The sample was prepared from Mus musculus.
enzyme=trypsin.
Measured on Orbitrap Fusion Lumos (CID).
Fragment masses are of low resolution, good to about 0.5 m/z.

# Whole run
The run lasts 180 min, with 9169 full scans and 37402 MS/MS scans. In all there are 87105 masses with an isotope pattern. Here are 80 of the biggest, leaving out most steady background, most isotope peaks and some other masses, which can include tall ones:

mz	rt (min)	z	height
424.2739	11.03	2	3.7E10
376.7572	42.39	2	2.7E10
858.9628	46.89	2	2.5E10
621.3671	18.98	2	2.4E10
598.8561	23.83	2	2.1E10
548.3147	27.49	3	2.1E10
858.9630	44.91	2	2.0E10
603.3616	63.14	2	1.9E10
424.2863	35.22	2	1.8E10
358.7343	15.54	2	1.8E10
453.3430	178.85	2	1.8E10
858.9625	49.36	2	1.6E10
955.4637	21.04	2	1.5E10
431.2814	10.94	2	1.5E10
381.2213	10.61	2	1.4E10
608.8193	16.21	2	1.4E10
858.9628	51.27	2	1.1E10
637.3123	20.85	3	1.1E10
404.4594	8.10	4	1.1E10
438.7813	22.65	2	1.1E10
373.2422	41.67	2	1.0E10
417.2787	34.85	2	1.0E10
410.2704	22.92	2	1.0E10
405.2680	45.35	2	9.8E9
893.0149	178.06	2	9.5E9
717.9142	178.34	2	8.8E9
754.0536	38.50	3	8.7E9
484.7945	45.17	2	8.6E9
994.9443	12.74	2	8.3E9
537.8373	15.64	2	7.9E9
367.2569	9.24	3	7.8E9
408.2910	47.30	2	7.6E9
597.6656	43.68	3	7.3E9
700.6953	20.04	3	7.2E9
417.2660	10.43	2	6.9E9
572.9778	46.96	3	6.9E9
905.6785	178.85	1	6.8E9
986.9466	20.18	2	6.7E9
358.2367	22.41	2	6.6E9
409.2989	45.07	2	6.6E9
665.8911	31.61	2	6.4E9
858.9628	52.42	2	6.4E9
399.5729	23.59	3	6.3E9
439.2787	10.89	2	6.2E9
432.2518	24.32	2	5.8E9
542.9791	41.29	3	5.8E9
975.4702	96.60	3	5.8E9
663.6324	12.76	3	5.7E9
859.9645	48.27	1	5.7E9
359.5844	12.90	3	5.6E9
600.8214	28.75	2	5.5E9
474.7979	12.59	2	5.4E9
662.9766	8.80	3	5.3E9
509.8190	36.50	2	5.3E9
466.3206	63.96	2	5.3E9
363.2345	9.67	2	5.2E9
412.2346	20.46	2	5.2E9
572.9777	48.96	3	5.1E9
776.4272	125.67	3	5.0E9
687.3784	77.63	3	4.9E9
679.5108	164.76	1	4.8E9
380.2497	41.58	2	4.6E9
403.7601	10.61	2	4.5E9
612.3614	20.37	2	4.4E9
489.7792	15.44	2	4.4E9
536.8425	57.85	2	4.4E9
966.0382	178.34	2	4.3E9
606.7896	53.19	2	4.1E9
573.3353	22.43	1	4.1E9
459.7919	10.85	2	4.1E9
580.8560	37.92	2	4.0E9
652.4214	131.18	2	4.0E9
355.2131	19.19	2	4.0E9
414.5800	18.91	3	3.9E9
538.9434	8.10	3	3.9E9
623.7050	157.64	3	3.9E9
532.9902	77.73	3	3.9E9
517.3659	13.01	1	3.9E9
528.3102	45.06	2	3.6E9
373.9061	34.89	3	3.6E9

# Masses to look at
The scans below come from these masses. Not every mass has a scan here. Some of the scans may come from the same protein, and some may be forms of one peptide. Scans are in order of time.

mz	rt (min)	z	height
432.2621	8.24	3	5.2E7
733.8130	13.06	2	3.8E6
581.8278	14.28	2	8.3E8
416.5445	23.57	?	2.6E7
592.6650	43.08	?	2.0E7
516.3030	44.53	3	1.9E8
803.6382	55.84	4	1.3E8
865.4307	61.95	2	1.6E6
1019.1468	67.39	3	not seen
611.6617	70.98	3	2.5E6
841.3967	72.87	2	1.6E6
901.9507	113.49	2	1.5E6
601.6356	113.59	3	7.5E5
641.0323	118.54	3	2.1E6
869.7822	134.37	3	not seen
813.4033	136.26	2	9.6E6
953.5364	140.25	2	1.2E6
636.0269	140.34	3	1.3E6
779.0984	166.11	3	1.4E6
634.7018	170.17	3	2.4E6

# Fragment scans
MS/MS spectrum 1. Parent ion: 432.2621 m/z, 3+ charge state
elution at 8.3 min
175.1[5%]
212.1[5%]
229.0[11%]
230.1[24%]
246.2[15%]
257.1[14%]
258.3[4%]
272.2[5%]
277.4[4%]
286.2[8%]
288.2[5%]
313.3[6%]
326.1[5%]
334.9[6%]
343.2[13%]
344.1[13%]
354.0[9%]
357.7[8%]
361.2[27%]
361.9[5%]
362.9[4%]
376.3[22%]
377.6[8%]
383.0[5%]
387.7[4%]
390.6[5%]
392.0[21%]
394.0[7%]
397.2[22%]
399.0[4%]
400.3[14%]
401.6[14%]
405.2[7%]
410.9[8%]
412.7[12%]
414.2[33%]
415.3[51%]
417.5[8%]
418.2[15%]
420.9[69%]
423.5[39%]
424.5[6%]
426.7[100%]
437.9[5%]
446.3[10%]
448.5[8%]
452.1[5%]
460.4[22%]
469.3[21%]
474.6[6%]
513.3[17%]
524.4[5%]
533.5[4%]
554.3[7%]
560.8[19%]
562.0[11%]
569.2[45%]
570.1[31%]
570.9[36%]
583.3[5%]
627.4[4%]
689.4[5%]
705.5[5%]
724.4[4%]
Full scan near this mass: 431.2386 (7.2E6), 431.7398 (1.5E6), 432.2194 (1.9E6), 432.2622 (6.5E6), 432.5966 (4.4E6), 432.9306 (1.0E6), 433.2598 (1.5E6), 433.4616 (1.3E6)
Fragment annotation: 376.3 -> y1 | 513.3 -> y2 | 257.1 -> y2++ | 627.4 -> y3 | 724.4 -> y4 | 286.2 -> b3++ | 392.0 -> b5++ | 460.4 -> b6++ | 415.3 -> a2
Top candidate: (+229.16)-RGQPNHK(+229.16)
Estimated confidence: fairly high, 95%

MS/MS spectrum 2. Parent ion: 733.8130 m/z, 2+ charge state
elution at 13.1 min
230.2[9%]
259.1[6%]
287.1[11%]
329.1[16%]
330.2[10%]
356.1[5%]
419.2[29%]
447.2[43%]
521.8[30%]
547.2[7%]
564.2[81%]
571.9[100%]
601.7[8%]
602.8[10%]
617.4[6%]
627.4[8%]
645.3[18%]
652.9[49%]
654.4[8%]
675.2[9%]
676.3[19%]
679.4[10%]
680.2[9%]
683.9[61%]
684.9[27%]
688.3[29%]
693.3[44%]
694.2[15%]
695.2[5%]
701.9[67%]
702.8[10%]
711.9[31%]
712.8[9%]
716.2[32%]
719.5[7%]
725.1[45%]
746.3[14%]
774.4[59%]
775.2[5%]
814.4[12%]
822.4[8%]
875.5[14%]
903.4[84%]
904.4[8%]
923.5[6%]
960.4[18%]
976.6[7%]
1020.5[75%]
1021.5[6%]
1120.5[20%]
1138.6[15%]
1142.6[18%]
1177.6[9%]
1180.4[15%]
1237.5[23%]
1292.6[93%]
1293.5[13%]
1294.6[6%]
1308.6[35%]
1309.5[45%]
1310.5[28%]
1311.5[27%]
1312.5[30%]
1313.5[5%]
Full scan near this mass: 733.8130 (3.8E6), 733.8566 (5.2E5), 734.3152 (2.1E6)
Fragment annotation: 564.2 -> y5 | 693.3 -> y6 | 822.4 -> y7 | 923.5 -> y8 | 1020.5 -> y9 | 1180.4 -> y10 | 287.1 -> b1 | 447.2 -> b2 | 645.3 -> b4 | 774.4 -> b5 | 903.4 -> b6 | 960.4 -> b7 | 1120.5 -> b8 | 1177.6 -> b9 | 1292.6 -> b10 | 329.1 -> y3-H2O | 547.2 -> y5-NH3 | 675.2 -> y6-H2O | 676.3 -> y6-NH3 | 627.4 -> b4-H2O | 259.1 -> a1 | 419.2 -> a2 | 617.4 -> a4 | 746.3 -> a5 | 875.5 -> a6 | 725.1 -> precursor-H2O++ | 694.2 -> y6 M+1 | 775.2 -> b5 M+1 | 904.4 -> b6 M+1 | 1021.5 -> y9 M+1 | 1293.5 -> b10 M+1
Top candidate: (+229.16)-GC(+57.02)PTEEGC(+57.02)GDR
Estimated confidence: high, 99%

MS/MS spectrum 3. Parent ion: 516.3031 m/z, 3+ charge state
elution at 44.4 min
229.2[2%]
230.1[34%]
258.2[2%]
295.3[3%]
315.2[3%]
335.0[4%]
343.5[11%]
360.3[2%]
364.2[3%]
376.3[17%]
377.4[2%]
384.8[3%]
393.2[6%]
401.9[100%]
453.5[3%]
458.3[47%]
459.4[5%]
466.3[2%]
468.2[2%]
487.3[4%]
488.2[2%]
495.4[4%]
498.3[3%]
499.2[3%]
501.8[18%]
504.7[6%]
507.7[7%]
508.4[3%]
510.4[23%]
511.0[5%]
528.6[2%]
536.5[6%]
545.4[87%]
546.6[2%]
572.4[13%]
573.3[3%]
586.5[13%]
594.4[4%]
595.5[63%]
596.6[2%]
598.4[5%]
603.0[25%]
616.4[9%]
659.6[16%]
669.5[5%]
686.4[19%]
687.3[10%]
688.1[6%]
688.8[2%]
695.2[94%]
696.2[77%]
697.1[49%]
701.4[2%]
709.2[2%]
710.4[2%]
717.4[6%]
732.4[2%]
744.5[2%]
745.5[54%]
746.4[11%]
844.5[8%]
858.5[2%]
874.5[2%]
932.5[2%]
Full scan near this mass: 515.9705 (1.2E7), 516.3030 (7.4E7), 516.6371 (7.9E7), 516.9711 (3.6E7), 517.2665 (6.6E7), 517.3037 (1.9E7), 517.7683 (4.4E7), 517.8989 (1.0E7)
Fragment annotation: 376.3 -> y1 | 401.9 -> y5++ | 466.3 -> y6++ | 545.4 -> y8++ | 603.0 -> y9++ | 458.3 -> b2 | 616.4 -> b4 | 745.5 -> b5 | 844.5 -> b6 | 586.5 -> b9++ | 572.4 -> y3-NH3 | 686.4 -> y4-NH3 | 598.4 -> b4-H2O | 487.3 -> a3 | 510.4 -> precursor-H2O+++ | 377.4 -> y1 M+1 | 459.4 -> b2 M+1 | 573.3 -> y3-NH3 M+1 | 687.3 -> y4-NH3 M+1 | 746.4 -> b5 M+1
Top candidate: (+229.16)-LDGTEVNGRK(+229.16)
Estimated confidence: high, 99%

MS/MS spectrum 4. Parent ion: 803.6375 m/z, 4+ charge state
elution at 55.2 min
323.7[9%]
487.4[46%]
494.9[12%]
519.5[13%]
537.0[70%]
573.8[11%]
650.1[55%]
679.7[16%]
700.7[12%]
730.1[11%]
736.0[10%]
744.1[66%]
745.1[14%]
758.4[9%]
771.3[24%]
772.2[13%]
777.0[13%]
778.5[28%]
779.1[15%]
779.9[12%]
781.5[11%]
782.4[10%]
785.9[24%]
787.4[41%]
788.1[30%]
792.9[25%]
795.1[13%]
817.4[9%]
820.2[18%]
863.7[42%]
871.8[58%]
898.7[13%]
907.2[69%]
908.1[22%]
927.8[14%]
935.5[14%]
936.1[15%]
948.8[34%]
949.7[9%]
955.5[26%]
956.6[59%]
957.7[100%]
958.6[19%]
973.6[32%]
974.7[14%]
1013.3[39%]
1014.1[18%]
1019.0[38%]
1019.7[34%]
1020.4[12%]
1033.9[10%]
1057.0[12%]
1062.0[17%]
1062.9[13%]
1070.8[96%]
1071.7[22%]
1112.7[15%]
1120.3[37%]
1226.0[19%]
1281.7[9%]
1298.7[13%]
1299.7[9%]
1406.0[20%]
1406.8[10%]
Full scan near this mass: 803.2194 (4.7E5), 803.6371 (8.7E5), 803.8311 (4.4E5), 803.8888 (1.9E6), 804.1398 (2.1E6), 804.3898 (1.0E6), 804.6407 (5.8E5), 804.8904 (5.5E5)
Fragment annotation: 323.7 -> y5++ | 973.6 -> y8 | 487.4 -> y8++ | 537.0 -> y9++ | 1298.7 -> y11 | 650.1 -> y11++ | 771.3 -> y14++ | 820.2 -> y15++ | 863.7 -> y16++ | 1033.9 -> y19++ | 1112.7 -> y21++ | 1226.0 -> y23++ | 956.6 -> y27+++ | 494.9 -> b7++ | 573.8 -> b9++ | 744.1 -> b12++ | 787.4 -> b13++ | 871.8 -> b15++ | 907.2 -> b16++ | 957.7 -> b17++ | 1070.8 -> b19++ | 1120.3 -> b20++ | 1406.0 -> b25++ | 1013.3 -> b27+++ | 758.4 -> y6-NH3 | 955.5 -> y8-H2O | 1281.7 -> y11-NH3 | 927.8 -> y17++ or y26+++ | 974.7 -> y8 M+1 | 1299.7 -> y11 M+1
Top candidate: (+229.16)-DSSSRPETGPNESPAATPEVPTEEDARR
Estimated confidence: high, 99%

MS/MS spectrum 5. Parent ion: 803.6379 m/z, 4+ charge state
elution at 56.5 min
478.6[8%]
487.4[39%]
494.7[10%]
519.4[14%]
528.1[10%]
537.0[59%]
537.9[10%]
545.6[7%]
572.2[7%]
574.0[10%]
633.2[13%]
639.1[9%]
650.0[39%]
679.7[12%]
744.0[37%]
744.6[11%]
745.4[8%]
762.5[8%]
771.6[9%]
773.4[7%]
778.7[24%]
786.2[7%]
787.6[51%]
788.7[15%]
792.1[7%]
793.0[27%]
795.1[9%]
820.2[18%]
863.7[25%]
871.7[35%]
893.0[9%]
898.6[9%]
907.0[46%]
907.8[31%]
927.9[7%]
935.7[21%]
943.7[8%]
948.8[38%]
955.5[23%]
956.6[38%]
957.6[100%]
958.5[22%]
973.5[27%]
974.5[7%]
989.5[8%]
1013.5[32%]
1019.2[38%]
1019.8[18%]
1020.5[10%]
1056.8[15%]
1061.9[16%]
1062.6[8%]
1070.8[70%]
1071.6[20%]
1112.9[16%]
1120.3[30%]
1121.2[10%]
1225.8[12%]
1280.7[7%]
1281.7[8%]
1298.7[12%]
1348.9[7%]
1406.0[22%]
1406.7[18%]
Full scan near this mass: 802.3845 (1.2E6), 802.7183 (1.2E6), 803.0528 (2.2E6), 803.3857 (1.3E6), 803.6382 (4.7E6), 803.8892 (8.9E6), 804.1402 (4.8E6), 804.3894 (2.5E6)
The same precursor as scan 4. The peaks in common include that scan's y9++, y11, y11++, y14++, y15++, y21++, y23++ and y27+++.
Fragment annotation: 973.5 -> y8 | 487.4 -> y8++ | 537.0 -> y9++ | 1298.7 -> y11 | 650.0 -> y11++ | 771.6 -> y14++ | 820.2 -> y15++ | 1112.9 -> y21++ | 1225.8 -> y23++ | 956.6 -> y27+++ | 519.4 -> b3 | 494.7 -> b7++ | 545.6 -> b8++ | 574.0 -> b9++ | 744.0 -> b12++ | 787.6 -> b13++ | 871.7 -> b15++ | 907.0 -> b16++ | 957.6 -> b17++ | 1070.8 -> b19++ | 1120.3 -> b20++ | 1406.0 -> b25++ | 1013.5 -> b27+++ | 955.5 -> y8-H2O | 1280.7 -> y11-H2O | 1281.7 -> y11-NH3 | 745.4 -> b5-NH3 | 762.5 -> b5 or y14-H2O++ | 863.7 -> y16++ or y24-H2O+++ | 974.5 -> y8 M+1
Top candidate: (+229.16)-DSSSRPETGPNESPAATPEVPTEEDARR
Estimated confidence: high, 99%

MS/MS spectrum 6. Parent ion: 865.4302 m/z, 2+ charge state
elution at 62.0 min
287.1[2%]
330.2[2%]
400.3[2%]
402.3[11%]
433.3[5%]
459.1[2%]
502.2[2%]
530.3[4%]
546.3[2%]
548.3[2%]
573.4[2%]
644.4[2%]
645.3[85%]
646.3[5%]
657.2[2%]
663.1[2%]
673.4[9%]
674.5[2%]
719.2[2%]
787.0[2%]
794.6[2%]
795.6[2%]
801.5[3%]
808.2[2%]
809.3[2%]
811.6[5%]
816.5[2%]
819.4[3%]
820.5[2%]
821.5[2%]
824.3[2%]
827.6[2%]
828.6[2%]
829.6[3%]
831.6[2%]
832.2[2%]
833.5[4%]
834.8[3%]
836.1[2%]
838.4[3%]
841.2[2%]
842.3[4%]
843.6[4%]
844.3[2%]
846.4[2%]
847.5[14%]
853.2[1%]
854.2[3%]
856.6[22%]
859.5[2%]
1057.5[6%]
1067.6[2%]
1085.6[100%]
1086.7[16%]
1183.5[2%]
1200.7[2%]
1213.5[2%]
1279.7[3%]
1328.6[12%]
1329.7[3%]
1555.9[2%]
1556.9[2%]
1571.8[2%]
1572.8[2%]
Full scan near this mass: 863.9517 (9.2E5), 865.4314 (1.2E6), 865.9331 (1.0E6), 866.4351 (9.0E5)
Fragment annotation: 673.4 -> y6 | 1085.6 -> y10 | 1200.7 -> y11 | 1328.6 -> y13 | 287.1 -> b1 | 402.3 -> b2 | 530.3 -> b4 | 645.3 -> b5 | 1057.5 -> b9 | 1213.5 -> b11 | 1067.6 -> y10-H2O | 856.6 -> precursor-H2O++ | 646.3 -> b5 M+1 | 674.5 -> y6 M+1 | 1086.7 -> y10 M+1 | 1329.7 -> y13 M+1
Top candidate: (+229.16)-GDGADPEGEGVTLQR
Estimated confidence: high, 99%

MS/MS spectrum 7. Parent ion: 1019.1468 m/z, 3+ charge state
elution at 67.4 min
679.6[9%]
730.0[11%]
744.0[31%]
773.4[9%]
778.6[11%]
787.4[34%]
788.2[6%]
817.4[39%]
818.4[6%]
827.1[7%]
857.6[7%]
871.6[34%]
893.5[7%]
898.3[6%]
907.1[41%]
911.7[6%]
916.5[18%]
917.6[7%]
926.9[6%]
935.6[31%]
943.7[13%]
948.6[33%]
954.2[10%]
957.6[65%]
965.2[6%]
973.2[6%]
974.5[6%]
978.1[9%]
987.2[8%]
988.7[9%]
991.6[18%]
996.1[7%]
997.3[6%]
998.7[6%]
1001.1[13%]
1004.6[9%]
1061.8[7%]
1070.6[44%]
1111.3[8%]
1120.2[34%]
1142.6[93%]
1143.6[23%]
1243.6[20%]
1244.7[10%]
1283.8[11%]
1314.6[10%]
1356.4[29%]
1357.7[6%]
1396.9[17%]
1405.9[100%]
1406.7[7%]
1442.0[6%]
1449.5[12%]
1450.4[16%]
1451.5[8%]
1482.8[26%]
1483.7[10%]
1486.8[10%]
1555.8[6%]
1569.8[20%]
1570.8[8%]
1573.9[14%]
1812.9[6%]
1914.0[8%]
Compared with scan 4, the neutral mass is about 156.10 Da lighter. Shared peaks include scan 4's b12++, b13++, b15++, b17++, b19++, b20++ and b25++. Moved by the same mass: scan 4's y8 to 817.4 (y7 here), y11 to 1142.6 (y10 here).
Fragment annotation: 817.4 -> y7 | 916.5 -> y8 | 1142.6 -> y10 | 1314.6 -> y12 | 1482.8 -> y14 | 1569.8 -> y15 | 1356.4 -> y26++ | 1357.7 -> b11 | 679.6 -> b11++ | 1486.8 -> b12 | 744.0 -> b12++ | 1573.9 -> b13 | 787.4 -> b13++ | 871.6 -> b15++ | 1914.0 -> b17 | 957.6 -> b17++ | 1070.6 -> b19++ | 1120.2 -> b20++ | 1283.8 -> b23++ | 1405.9 -> b25++ | 1555.8 -> b13-H2O | 778.6 -> b13-H2O++ | 827.1 -> b14-H2O++ | 948.6 -> b17-H2O++ | 1111.3 -> b20-H2O++ | 1396.9 -> b25-H2O++ | 907.1 -> y17++ or b16++ | 1243.6 -> y11 or b10 | 818.4 -> y7 M+1 | 917.6 -> y8 M+1 | 1143.6 -> y10 M+1 | 1483.7 -> y14 M+1 | 1570.8 -> y15 M+1
Top candidate: (+229.16)-DSSSRPETGPNESPAATPEVPTEEDAR
Estimated confidence: high, 99%

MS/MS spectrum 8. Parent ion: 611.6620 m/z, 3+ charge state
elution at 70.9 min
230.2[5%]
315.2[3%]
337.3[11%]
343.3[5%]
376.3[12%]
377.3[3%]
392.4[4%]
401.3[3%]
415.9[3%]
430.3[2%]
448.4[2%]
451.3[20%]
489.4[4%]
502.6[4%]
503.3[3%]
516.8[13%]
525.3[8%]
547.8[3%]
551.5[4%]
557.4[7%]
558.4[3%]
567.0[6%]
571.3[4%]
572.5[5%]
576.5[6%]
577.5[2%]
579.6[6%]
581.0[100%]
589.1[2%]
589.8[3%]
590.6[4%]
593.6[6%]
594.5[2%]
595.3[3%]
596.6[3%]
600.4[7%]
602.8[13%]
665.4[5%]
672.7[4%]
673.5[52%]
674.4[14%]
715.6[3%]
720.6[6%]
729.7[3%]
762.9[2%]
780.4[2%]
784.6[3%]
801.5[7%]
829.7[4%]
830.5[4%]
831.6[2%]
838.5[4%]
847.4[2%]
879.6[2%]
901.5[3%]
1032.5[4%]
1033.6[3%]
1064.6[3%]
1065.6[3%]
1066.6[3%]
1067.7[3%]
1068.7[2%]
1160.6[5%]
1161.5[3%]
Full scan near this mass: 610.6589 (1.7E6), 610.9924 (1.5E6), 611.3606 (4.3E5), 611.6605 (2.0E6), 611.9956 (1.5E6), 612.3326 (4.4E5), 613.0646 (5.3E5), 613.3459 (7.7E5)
Fragment annotation: 376.3 -> y1 | 489.4 -> y2 | 576.5 -> y3 | 673.5 -> y4 | 337.3 -> y4++ | 801.5 -> y5 | 901.5 -> b6 | 451.3 -> b6++ | 1032.5 -> b7 | 516.8 -> b7++ | 1160.6 -> b8 | 581.0 -> b8++ | 377.3 -> y1 M+1 | 577.5 -> y3 M+1 | 674.4 -> y4 M+1 | 1161.5 -> b8 M+1
Top candidate: (+229.16)-EHYGNAMQPSIK(+229.16)
Estimated confidence: high, 99%

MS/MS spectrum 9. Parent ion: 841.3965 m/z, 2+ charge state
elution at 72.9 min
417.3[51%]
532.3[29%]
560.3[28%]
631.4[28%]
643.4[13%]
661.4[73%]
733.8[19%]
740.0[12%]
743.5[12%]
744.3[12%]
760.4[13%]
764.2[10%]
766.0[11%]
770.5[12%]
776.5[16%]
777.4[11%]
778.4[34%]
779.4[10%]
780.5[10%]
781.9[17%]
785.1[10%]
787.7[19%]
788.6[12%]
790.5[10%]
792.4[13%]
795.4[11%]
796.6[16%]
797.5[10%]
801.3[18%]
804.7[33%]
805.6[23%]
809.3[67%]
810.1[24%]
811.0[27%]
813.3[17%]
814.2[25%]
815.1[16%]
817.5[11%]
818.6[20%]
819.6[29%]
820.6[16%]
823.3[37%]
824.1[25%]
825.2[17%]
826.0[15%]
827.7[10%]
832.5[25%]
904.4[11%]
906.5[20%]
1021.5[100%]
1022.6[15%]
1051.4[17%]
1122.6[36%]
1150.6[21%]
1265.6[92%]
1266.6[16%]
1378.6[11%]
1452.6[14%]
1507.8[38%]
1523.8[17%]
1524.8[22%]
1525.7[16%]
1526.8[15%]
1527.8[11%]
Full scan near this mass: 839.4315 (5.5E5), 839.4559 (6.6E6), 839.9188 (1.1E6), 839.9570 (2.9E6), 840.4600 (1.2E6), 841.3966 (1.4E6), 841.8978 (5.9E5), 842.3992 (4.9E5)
Fragment annotation: 417.3 -> y3 | 661.4 -> y5 | 776.5 -> y6 | 904.4 -> y7 | 1051.4 -> y8 | 1122.6 -> y9 | 560.3 -> b3 | 631.4 -> b4 | 778.4 -> b5 | 906.5 -> b6 | 1021.5 -> b7 | 1150.6 -> b8 | 1265.6 -> b9 | 1378.6 -> b10 | 1507.8 -> b11 | 760.4 -> b5-H2O | 532.3 -> y4 or a3 | 832.5 -> precursor-H2O++ | 779.4 -> b5 M+1 | 1022.6 -> b7 M+1 | 1266.6 -> b9 M+1
Top candidate: (+229.16)-SNEAFQDEDLER
Estimated confidence: high, 99%

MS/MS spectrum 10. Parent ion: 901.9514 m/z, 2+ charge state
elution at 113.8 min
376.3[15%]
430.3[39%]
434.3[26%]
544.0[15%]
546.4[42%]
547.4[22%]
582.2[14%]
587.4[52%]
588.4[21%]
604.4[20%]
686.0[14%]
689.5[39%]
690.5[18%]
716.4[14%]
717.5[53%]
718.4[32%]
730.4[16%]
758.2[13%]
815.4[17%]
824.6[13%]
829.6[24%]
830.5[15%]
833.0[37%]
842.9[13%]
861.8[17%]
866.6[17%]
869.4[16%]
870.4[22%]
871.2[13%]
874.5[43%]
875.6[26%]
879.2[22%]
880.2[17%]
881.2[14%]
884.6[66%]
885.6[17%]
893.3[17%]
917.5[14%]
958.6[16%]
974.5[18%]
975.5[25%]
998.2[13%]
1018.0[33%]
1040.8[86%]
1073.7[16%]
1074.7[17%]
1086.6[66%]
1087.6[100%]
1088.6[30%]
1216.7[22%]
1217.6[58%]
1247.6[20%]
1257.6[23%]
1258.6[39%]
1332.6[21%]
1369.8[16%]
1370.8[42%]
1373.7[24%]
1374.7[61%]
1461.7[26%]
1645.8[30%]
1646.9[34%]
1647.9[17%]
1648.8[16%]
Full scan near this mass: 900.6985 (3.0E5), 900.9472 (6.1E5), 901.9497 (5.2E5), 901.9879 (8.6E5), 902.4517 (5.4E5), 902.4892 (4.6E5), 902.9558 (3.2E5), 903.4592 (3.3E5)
Fragment annotation: 430.3 -> y4 | 730.4 -> y7 | 829.6 -> y8 | 958.6 -> y9 | 1087.6 -> y10 | 1216.7 -> y11 | 587.4 -> b3 | 716.4 -> b4 | 974.5 -> b6 | 1073.7 -> b7 | 1258.6 -> b9 | 1373.7 -> b10 | 588.4 -> b3 M+1 | 830.5 -> y8 M+1 | 1088.6 -> y10 M+1
Top candidate: (+229.16)-LEDEEEVNADLAAR
Estimated confidence: high, 99%

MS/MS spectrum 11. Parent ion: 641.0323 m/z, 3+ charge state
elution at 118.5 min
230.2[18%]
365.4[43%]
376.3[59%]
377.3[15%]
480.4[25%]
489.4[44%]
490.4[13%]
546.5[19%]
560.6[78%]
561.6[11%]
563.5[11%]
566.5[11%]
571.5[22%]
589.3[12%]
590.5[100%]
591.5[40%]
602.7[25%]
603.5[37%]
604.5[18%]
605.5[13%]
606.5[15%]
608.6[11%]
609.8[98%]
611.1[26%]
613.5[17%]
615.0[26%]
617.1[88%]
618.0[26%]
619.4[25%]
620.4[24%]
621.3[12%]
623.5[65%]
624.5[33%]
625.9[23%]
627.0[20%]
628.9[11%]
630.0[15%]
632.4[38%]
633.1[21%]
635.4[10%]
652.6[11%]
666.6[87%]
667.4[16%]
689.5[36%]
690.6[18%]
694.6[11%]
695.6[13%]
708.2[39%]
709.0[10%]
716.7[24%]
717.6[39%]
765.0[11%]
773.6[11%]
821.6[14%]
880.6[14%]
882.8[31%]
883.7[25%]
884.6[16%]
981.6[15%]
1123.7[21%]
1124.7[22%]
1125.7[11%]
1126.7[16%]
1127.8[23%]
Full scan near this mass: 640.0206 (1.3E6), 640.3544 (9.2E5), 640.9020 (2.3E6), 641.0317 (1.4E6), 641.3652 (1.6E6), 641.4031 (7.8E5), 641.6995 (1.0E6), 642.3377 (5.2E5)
Fragment annotation: 376.3 -> y1 | 489.4 -> y2 | 590.5 -> y3 | 689.5 -> y4 | 546.5 -> y7++ | 365.4 -> b4++ | 480.4 -> b6++ | 560.6 -> b7++ | 617.1 -> b8++ | 666.6 -> b9++ | 773.6 -> b11++ | 635.4 -> precursor-H2O+++ | 377.3 -> y1 M+1 | 490.4 -> y2 M+1 | 591.5 -> y3 M+1 | 690.6 -> y4 M+1
Top candidate: (+229.16)-VREDTEC(+57.02)LVTIK(+229.16)
Estimated confidence: high, 99%

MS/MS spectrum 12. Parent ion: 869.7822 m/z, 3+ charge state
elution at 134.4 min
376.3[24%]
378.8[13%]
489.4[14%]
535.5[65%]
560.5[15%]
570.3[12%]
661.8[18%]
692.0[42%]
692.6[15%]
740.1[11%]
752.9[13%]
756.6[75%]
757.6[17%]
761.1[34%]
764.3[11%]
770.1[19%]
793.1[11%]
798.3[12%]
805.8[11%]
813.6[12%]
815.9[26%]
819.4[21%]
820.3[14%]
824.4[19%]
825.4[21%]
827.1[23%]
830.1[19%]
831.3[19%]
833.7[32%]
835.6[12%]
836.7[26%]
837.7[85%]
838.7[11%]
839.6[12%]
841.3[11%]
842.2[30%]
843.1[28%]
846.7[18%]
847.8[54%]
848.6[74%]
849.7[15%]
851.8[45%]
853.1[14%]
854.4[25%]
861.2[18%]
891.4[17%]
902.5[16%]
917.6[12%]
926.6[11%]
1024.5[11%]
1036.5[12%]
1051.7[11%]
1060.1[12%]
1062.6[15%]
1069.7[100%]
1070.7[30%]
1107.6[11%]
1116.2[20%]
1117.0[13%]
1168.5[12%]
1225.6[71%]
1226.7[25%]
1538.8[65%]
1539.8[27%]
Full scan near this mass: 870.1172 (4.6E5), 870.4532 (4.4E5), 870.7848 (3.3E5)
Fragment annotation: 376.3 -> y1 | 489.4 -> y2 | 560.5 -> y3 | 756.6 -> y5 | 378.8 -> y5++ | 1069.7 -> y8 | 535.5 -> y8++ | 692.0 -> y11++ | 793.1 -> y13++ | 819.4 -> b5 | 1225.6 -> b9 | 661.8 -> b10++ | 1538.8 -> b12 | 770.1 -> b12++ | 926.6 -> b15++ | 1024.5 -> b17++ | 1060.1 -> b18++ | 761.1 -> b12-H2O++ | 853.1 -> b14-H2O++ | 917.6 -> b15-H2O++ | 1107.6 -> b19-H2O++ | 757.6 -> y5 M+1 | 820.3 -> b5 M+1 | 1070.7 -> y8 M+1 | 1226.7 -> b9 M+1 | 1539.8 -> b12 M+1
Top candidate: (+229.16)-ALNQYGM(+15.99)SDPSEPSEPVALK(+229.16)
Estimated confidence: fairly high, 90%

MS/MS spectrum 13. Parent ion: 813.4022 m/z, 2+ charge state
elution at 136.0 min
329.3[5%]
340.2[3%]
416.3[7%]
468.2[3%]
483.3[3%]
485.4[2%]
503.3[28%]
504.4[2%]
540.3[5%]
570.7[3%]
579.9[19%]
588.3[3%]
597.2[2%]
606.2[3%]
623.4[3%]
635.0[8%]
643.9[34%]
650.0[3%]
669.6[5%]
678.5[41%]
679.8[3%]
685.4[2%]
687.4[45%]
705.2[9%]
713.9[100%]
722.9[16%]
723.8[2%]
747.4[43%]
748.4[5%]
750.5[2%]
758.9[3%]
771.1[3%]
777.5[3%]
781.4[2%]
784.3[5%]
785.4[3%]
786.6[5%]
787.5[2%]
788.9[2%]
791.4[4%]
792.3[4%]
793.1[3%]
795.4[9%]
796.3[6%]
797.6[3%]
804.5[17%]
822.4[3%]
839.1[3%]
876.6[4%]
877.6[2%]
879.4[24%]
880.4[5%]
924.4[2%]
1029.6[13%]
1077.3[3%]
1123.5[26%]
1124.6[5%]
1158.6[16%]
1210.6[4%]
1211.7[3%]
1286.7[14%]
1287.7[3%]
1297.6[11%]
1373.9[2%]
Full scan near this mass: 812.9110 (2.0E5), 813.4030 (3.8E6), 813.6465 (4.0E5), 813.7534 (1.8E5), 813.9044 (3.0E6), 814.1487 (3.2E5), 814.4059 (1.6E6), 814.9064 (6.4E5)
Fragment annotation: 340.2 -> y3 | 468.2 -> y4 | 597.2 -> y5 | 822.4 -> y7 | 879.4 -> y8 | 1123.5 -> y10 | 1210.6 -> y11 | 1297.6 -> y12 | 329.3 -> b1 | 416.3 -> b2 | 503.3 -> b3 | 747.4 -> b5 | 1029.6 -> b8 | 1158.6 -> b9 | 1286.7 -> b10 | 1373.9 -> b11 | 485.4 -> b3-H2O | 786.6 -> b6-H2O | 504.4 -> b3 M+1 | 748.4 -> b5 M+1 | 787.5 -> b6-H2O M+1 | 880.4 -> y8 M+1 | 1124.6 -> y10 M+1 | 1211.7 -> y11 M+1 | 1287.7 -> b10 M+1
Top candidate: (+229.16)-VSSPFGPQEQSAY
Estimated confidence: high, 99%

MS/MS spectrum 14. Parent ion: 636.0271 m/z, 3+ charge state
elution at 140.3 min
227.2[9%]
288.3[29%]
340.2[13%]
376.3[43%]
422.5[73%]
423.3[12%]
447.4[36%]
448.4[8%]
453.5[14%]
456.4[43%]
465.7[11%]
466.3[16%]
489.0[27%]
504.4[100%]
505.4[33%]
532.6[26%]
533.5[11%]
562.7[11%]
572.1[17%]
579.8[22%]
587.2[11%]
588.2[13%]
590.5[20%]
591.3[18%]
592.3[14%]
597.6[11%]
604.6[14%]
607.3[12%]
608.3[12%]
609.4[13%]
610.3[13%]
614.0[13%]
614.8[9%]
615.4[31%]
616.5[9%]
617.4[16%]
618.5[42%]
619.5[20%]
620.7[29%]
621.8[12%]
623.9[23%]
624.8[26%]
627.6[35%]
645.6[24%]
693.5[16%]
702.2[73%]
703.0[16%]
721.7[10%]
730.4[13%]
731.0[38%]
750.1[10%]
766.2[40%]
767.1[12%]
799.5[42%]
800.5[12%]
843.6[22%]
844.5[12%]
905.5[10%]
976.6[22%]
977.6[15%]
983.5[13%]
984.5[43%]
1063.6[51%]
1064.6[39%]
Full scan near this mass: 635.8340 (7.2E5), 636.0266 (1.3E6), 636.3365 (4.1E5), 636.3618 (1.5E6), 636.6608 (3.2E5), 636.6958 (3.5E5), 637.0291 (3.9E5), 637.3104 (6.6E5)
Fragment annotation: 376.3 -> y1 | 447.4 -> y2 | 504.4 -> y3 | 617.4 -> y4 | 843.6 -> y6 | 422.5 -> y6++ | 905.5 -> b6 | 976.6 -> b7 | 489.0 -> b7++ | 1063.6 -> b8 | 532.6 -> b8++ | 645.6 -> b10++ | 702.2 -> b11++ | 730.4 -> b12++ | 766.2 -> b13++ | 448.4 -> y2 M+1 | 505.4 -> y3 M+1 | 844.5 -> y6 M+1 | 977.6 -> b7 M+1 | 1064.6 -> b8 M+1
Top candidate: (+229.16)-LVADNYASPELGAK(+229.16)
Estimated confidence: high, 99%

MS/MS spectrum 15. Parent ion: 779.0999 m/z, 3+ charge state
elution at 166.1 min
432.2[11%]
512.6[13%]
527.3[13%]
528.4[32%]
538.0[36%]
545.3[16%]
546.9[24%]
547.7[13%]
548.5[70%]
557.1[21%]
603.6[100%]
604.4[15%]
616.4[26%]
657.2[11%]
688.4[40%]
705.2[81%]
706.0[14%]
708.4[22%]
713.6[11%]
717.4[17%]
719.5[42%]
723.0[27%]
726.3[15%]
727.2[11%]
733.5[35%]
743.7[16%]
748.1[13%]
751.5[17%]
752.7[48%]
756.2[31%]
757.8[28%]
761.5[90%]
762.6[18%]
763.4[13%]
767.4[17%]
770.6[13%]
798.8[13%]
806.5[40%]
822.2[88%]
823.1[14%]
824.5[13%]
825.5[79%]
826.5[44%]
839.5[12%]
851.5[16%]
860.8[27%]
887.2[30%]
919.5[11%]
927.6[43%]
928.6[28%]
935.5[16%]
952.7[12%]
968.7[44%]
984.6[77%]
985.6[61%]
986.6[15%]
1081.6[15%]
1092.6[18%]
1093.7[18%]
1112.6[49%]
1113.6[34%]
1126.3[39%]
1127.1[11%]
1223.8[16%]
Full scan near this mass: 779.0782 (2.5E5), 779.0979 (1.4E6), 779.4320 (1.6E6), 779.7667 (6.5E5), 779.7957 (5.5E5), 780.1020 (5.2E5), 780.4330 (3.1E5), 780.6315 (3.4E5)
Fragment annotation: 432.2 -> y3 | 545.3 -> y4 | 616.4 -> y5 | 717.4 -> y6 | 927.6 -> y8 | 984.6 -> y9 | 1112.6 -> y10 | 557.1 -> y10++ | 657.2 -> y12++ | 756.2 -> y14++ | 528.4 -> b3 | 825.5 -> b6 | 1223.8 -> b10 | 705.2 -> b12++ | 860.8 -> b15++ | 952.7 -> b17++ | 1081.6 -> b19++ | 527.3 -> y4-H2O | 1092.6 -> b9-H2O | 1093.7 -> b9-NH3 | 603.6 -> b10-H2O++ | 851.5 -> b15-H2O++ | 887.2 -> b16-H2O++ | 826.5 -> b6 M+1 | 928.6 -> y8 M+1 | 985.6 -> y9 M+1 | 1113.6 -> y10 M+1
Top candidate: (+229.16)-QVAPAEPTSIQGPLTALQER
Estimated confidence: high, 99%

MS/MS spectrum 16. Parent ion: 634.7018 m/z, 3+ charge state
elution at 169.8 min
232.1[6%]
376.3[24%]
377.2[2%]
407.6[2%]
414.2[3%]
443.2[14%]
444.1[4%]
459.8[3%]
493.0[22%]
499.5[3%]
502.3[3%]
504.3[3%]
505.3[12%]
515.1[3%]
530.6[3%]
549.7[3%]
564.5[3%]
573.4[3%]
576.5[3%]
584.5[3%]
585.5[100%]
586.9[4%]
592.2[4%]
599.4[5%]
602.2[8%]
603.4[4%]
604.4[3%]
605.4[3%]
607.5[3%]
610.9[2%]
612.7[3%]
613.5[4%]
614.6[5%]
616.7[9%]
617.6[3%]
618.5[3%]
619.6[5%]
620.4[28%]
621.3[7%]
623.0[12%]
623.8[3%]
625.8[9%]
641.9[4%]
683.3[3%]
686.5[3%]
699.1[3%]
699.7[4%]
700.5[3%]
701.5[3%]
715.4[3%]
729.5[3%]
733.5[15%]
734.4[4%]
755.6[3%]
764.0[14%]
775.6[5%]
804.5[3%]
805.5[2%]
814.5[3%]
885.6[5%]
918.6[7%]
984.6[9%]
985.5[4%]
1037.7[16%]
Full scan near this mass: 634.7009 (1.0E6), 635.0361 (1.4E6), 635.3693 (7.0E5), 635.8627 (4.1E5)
Fragment annotation: 376.3 -> y1 | 505.3 -> y2 | 620.4 -> y3 | 733.5 -> y4 | 804.5 -> y5 | 918.6 -> y6 | 459.8 -> y6++ | 573.4 -> b3 | 686.5 -> b4 | 814.5 -> b5 | 885.6 -> b6 | 443.2 -> b6++ | 984.6 -> b7 | 493.0 -> b7++ | 585.5 -> b9++ | 641.9 -> b10++ | 764.0 -> b12++ | 377.2 -> y1 M+1 | 621.3 -> y3 M+1 | 734.4 -> y4 M+1 | 985.5 -> b7 M+1
Top candidate: (+229.16)-TIEIQAVNALDEK(+229.16)
Estimated confidence: high, 99%

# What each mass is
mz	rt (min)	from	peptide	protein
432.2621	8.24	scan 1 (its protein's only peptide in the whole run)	(+229.16)-RGQPNHK(+229.16)	Ggact (rests on one peptide)
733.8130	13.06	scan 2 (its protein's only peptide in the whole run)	(+229.16)-GC(+57.02)PTEEGC(+57.02)GDR	C7 (rests on one peptide)
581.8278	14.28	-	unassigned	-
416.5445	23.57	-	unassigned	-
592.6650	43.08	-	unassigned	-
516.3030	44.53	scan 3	(+229.16)-LDGTEVNGRK(+229.16)	Srsf4
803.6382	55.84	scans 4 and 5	(+229.16)-DSSSRPETGPNESPAATPEVPTEEDARR	Rbp3
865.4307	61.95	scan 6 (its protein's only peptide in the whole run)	(+229.16)-GDGADPEGEGVTLQR	Slc7a5 (rests on one peptide)
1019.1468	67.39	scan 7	(+229.16)-DSSSRPETGPNESPAATPEVPTEEDAR	Rbp3
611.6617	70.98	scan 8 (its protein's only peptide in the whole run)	(+229.16)-EHYGNAMQPSIK(+229.16)	Phyhipl (rests on one peptide)
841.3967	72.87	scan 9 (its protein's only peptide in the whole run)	(+229.16)-SNEAFQDEDLER	Slc28a3 (rests on one peptide)
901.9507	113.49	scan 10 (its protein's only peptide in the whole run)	(+229.16)-LEDEEEVNADLAAR	Myh7b (rests on one peptide)
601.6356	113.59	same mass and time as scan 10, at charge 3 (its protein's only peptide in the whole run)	(+229.16)-LEDEEEVNADLAAR	Myh7b (rests on one peptide)
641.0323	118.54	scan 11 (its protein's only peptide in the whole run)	(+229.16)-VREDTEC(+57.02)LVTIK(+229.16)	Mtcl1 (rests on one peptide)
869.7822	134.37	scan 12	(+229.16)-ALNQYGM(+15.99)SDPSEPSEPVALK(+229.16)	Myom3
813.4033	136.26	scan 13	(+229.16)-VSSPFGPQEQSAY	Myom3
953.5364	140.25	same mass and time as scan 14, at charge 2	(+229.16)-LVADNYASPELGAK(+229.16)	Rbp3
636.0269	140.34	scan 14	(+229.16)-LVADNYASPELGAK(+229.16)	Rbp3
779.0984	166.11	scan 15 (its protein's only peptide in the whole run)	(+229.16)-QVAPAEPTSIQGPLTALQER	Arr3 (rests on one peptide)
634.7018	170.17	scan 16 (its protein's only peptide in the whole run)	(+229.16)-TIEIQAVNALDEK(+229.16)	Lztfl1 (rests on one peptide)

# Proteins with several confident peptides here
- Scans 4, 5, 7 and 14: 3 peptides of Retinol-binding protein 3 (Rbp3, P49194). These scans cover residues 394-421 and 945-958 of its 1234 residues.
- Scans 12 and 13: 2 peptides of Myomesin-3 (Myom3, A2ABU4). These scans cover residues 348-360 and 578-597 of its 1439 residues.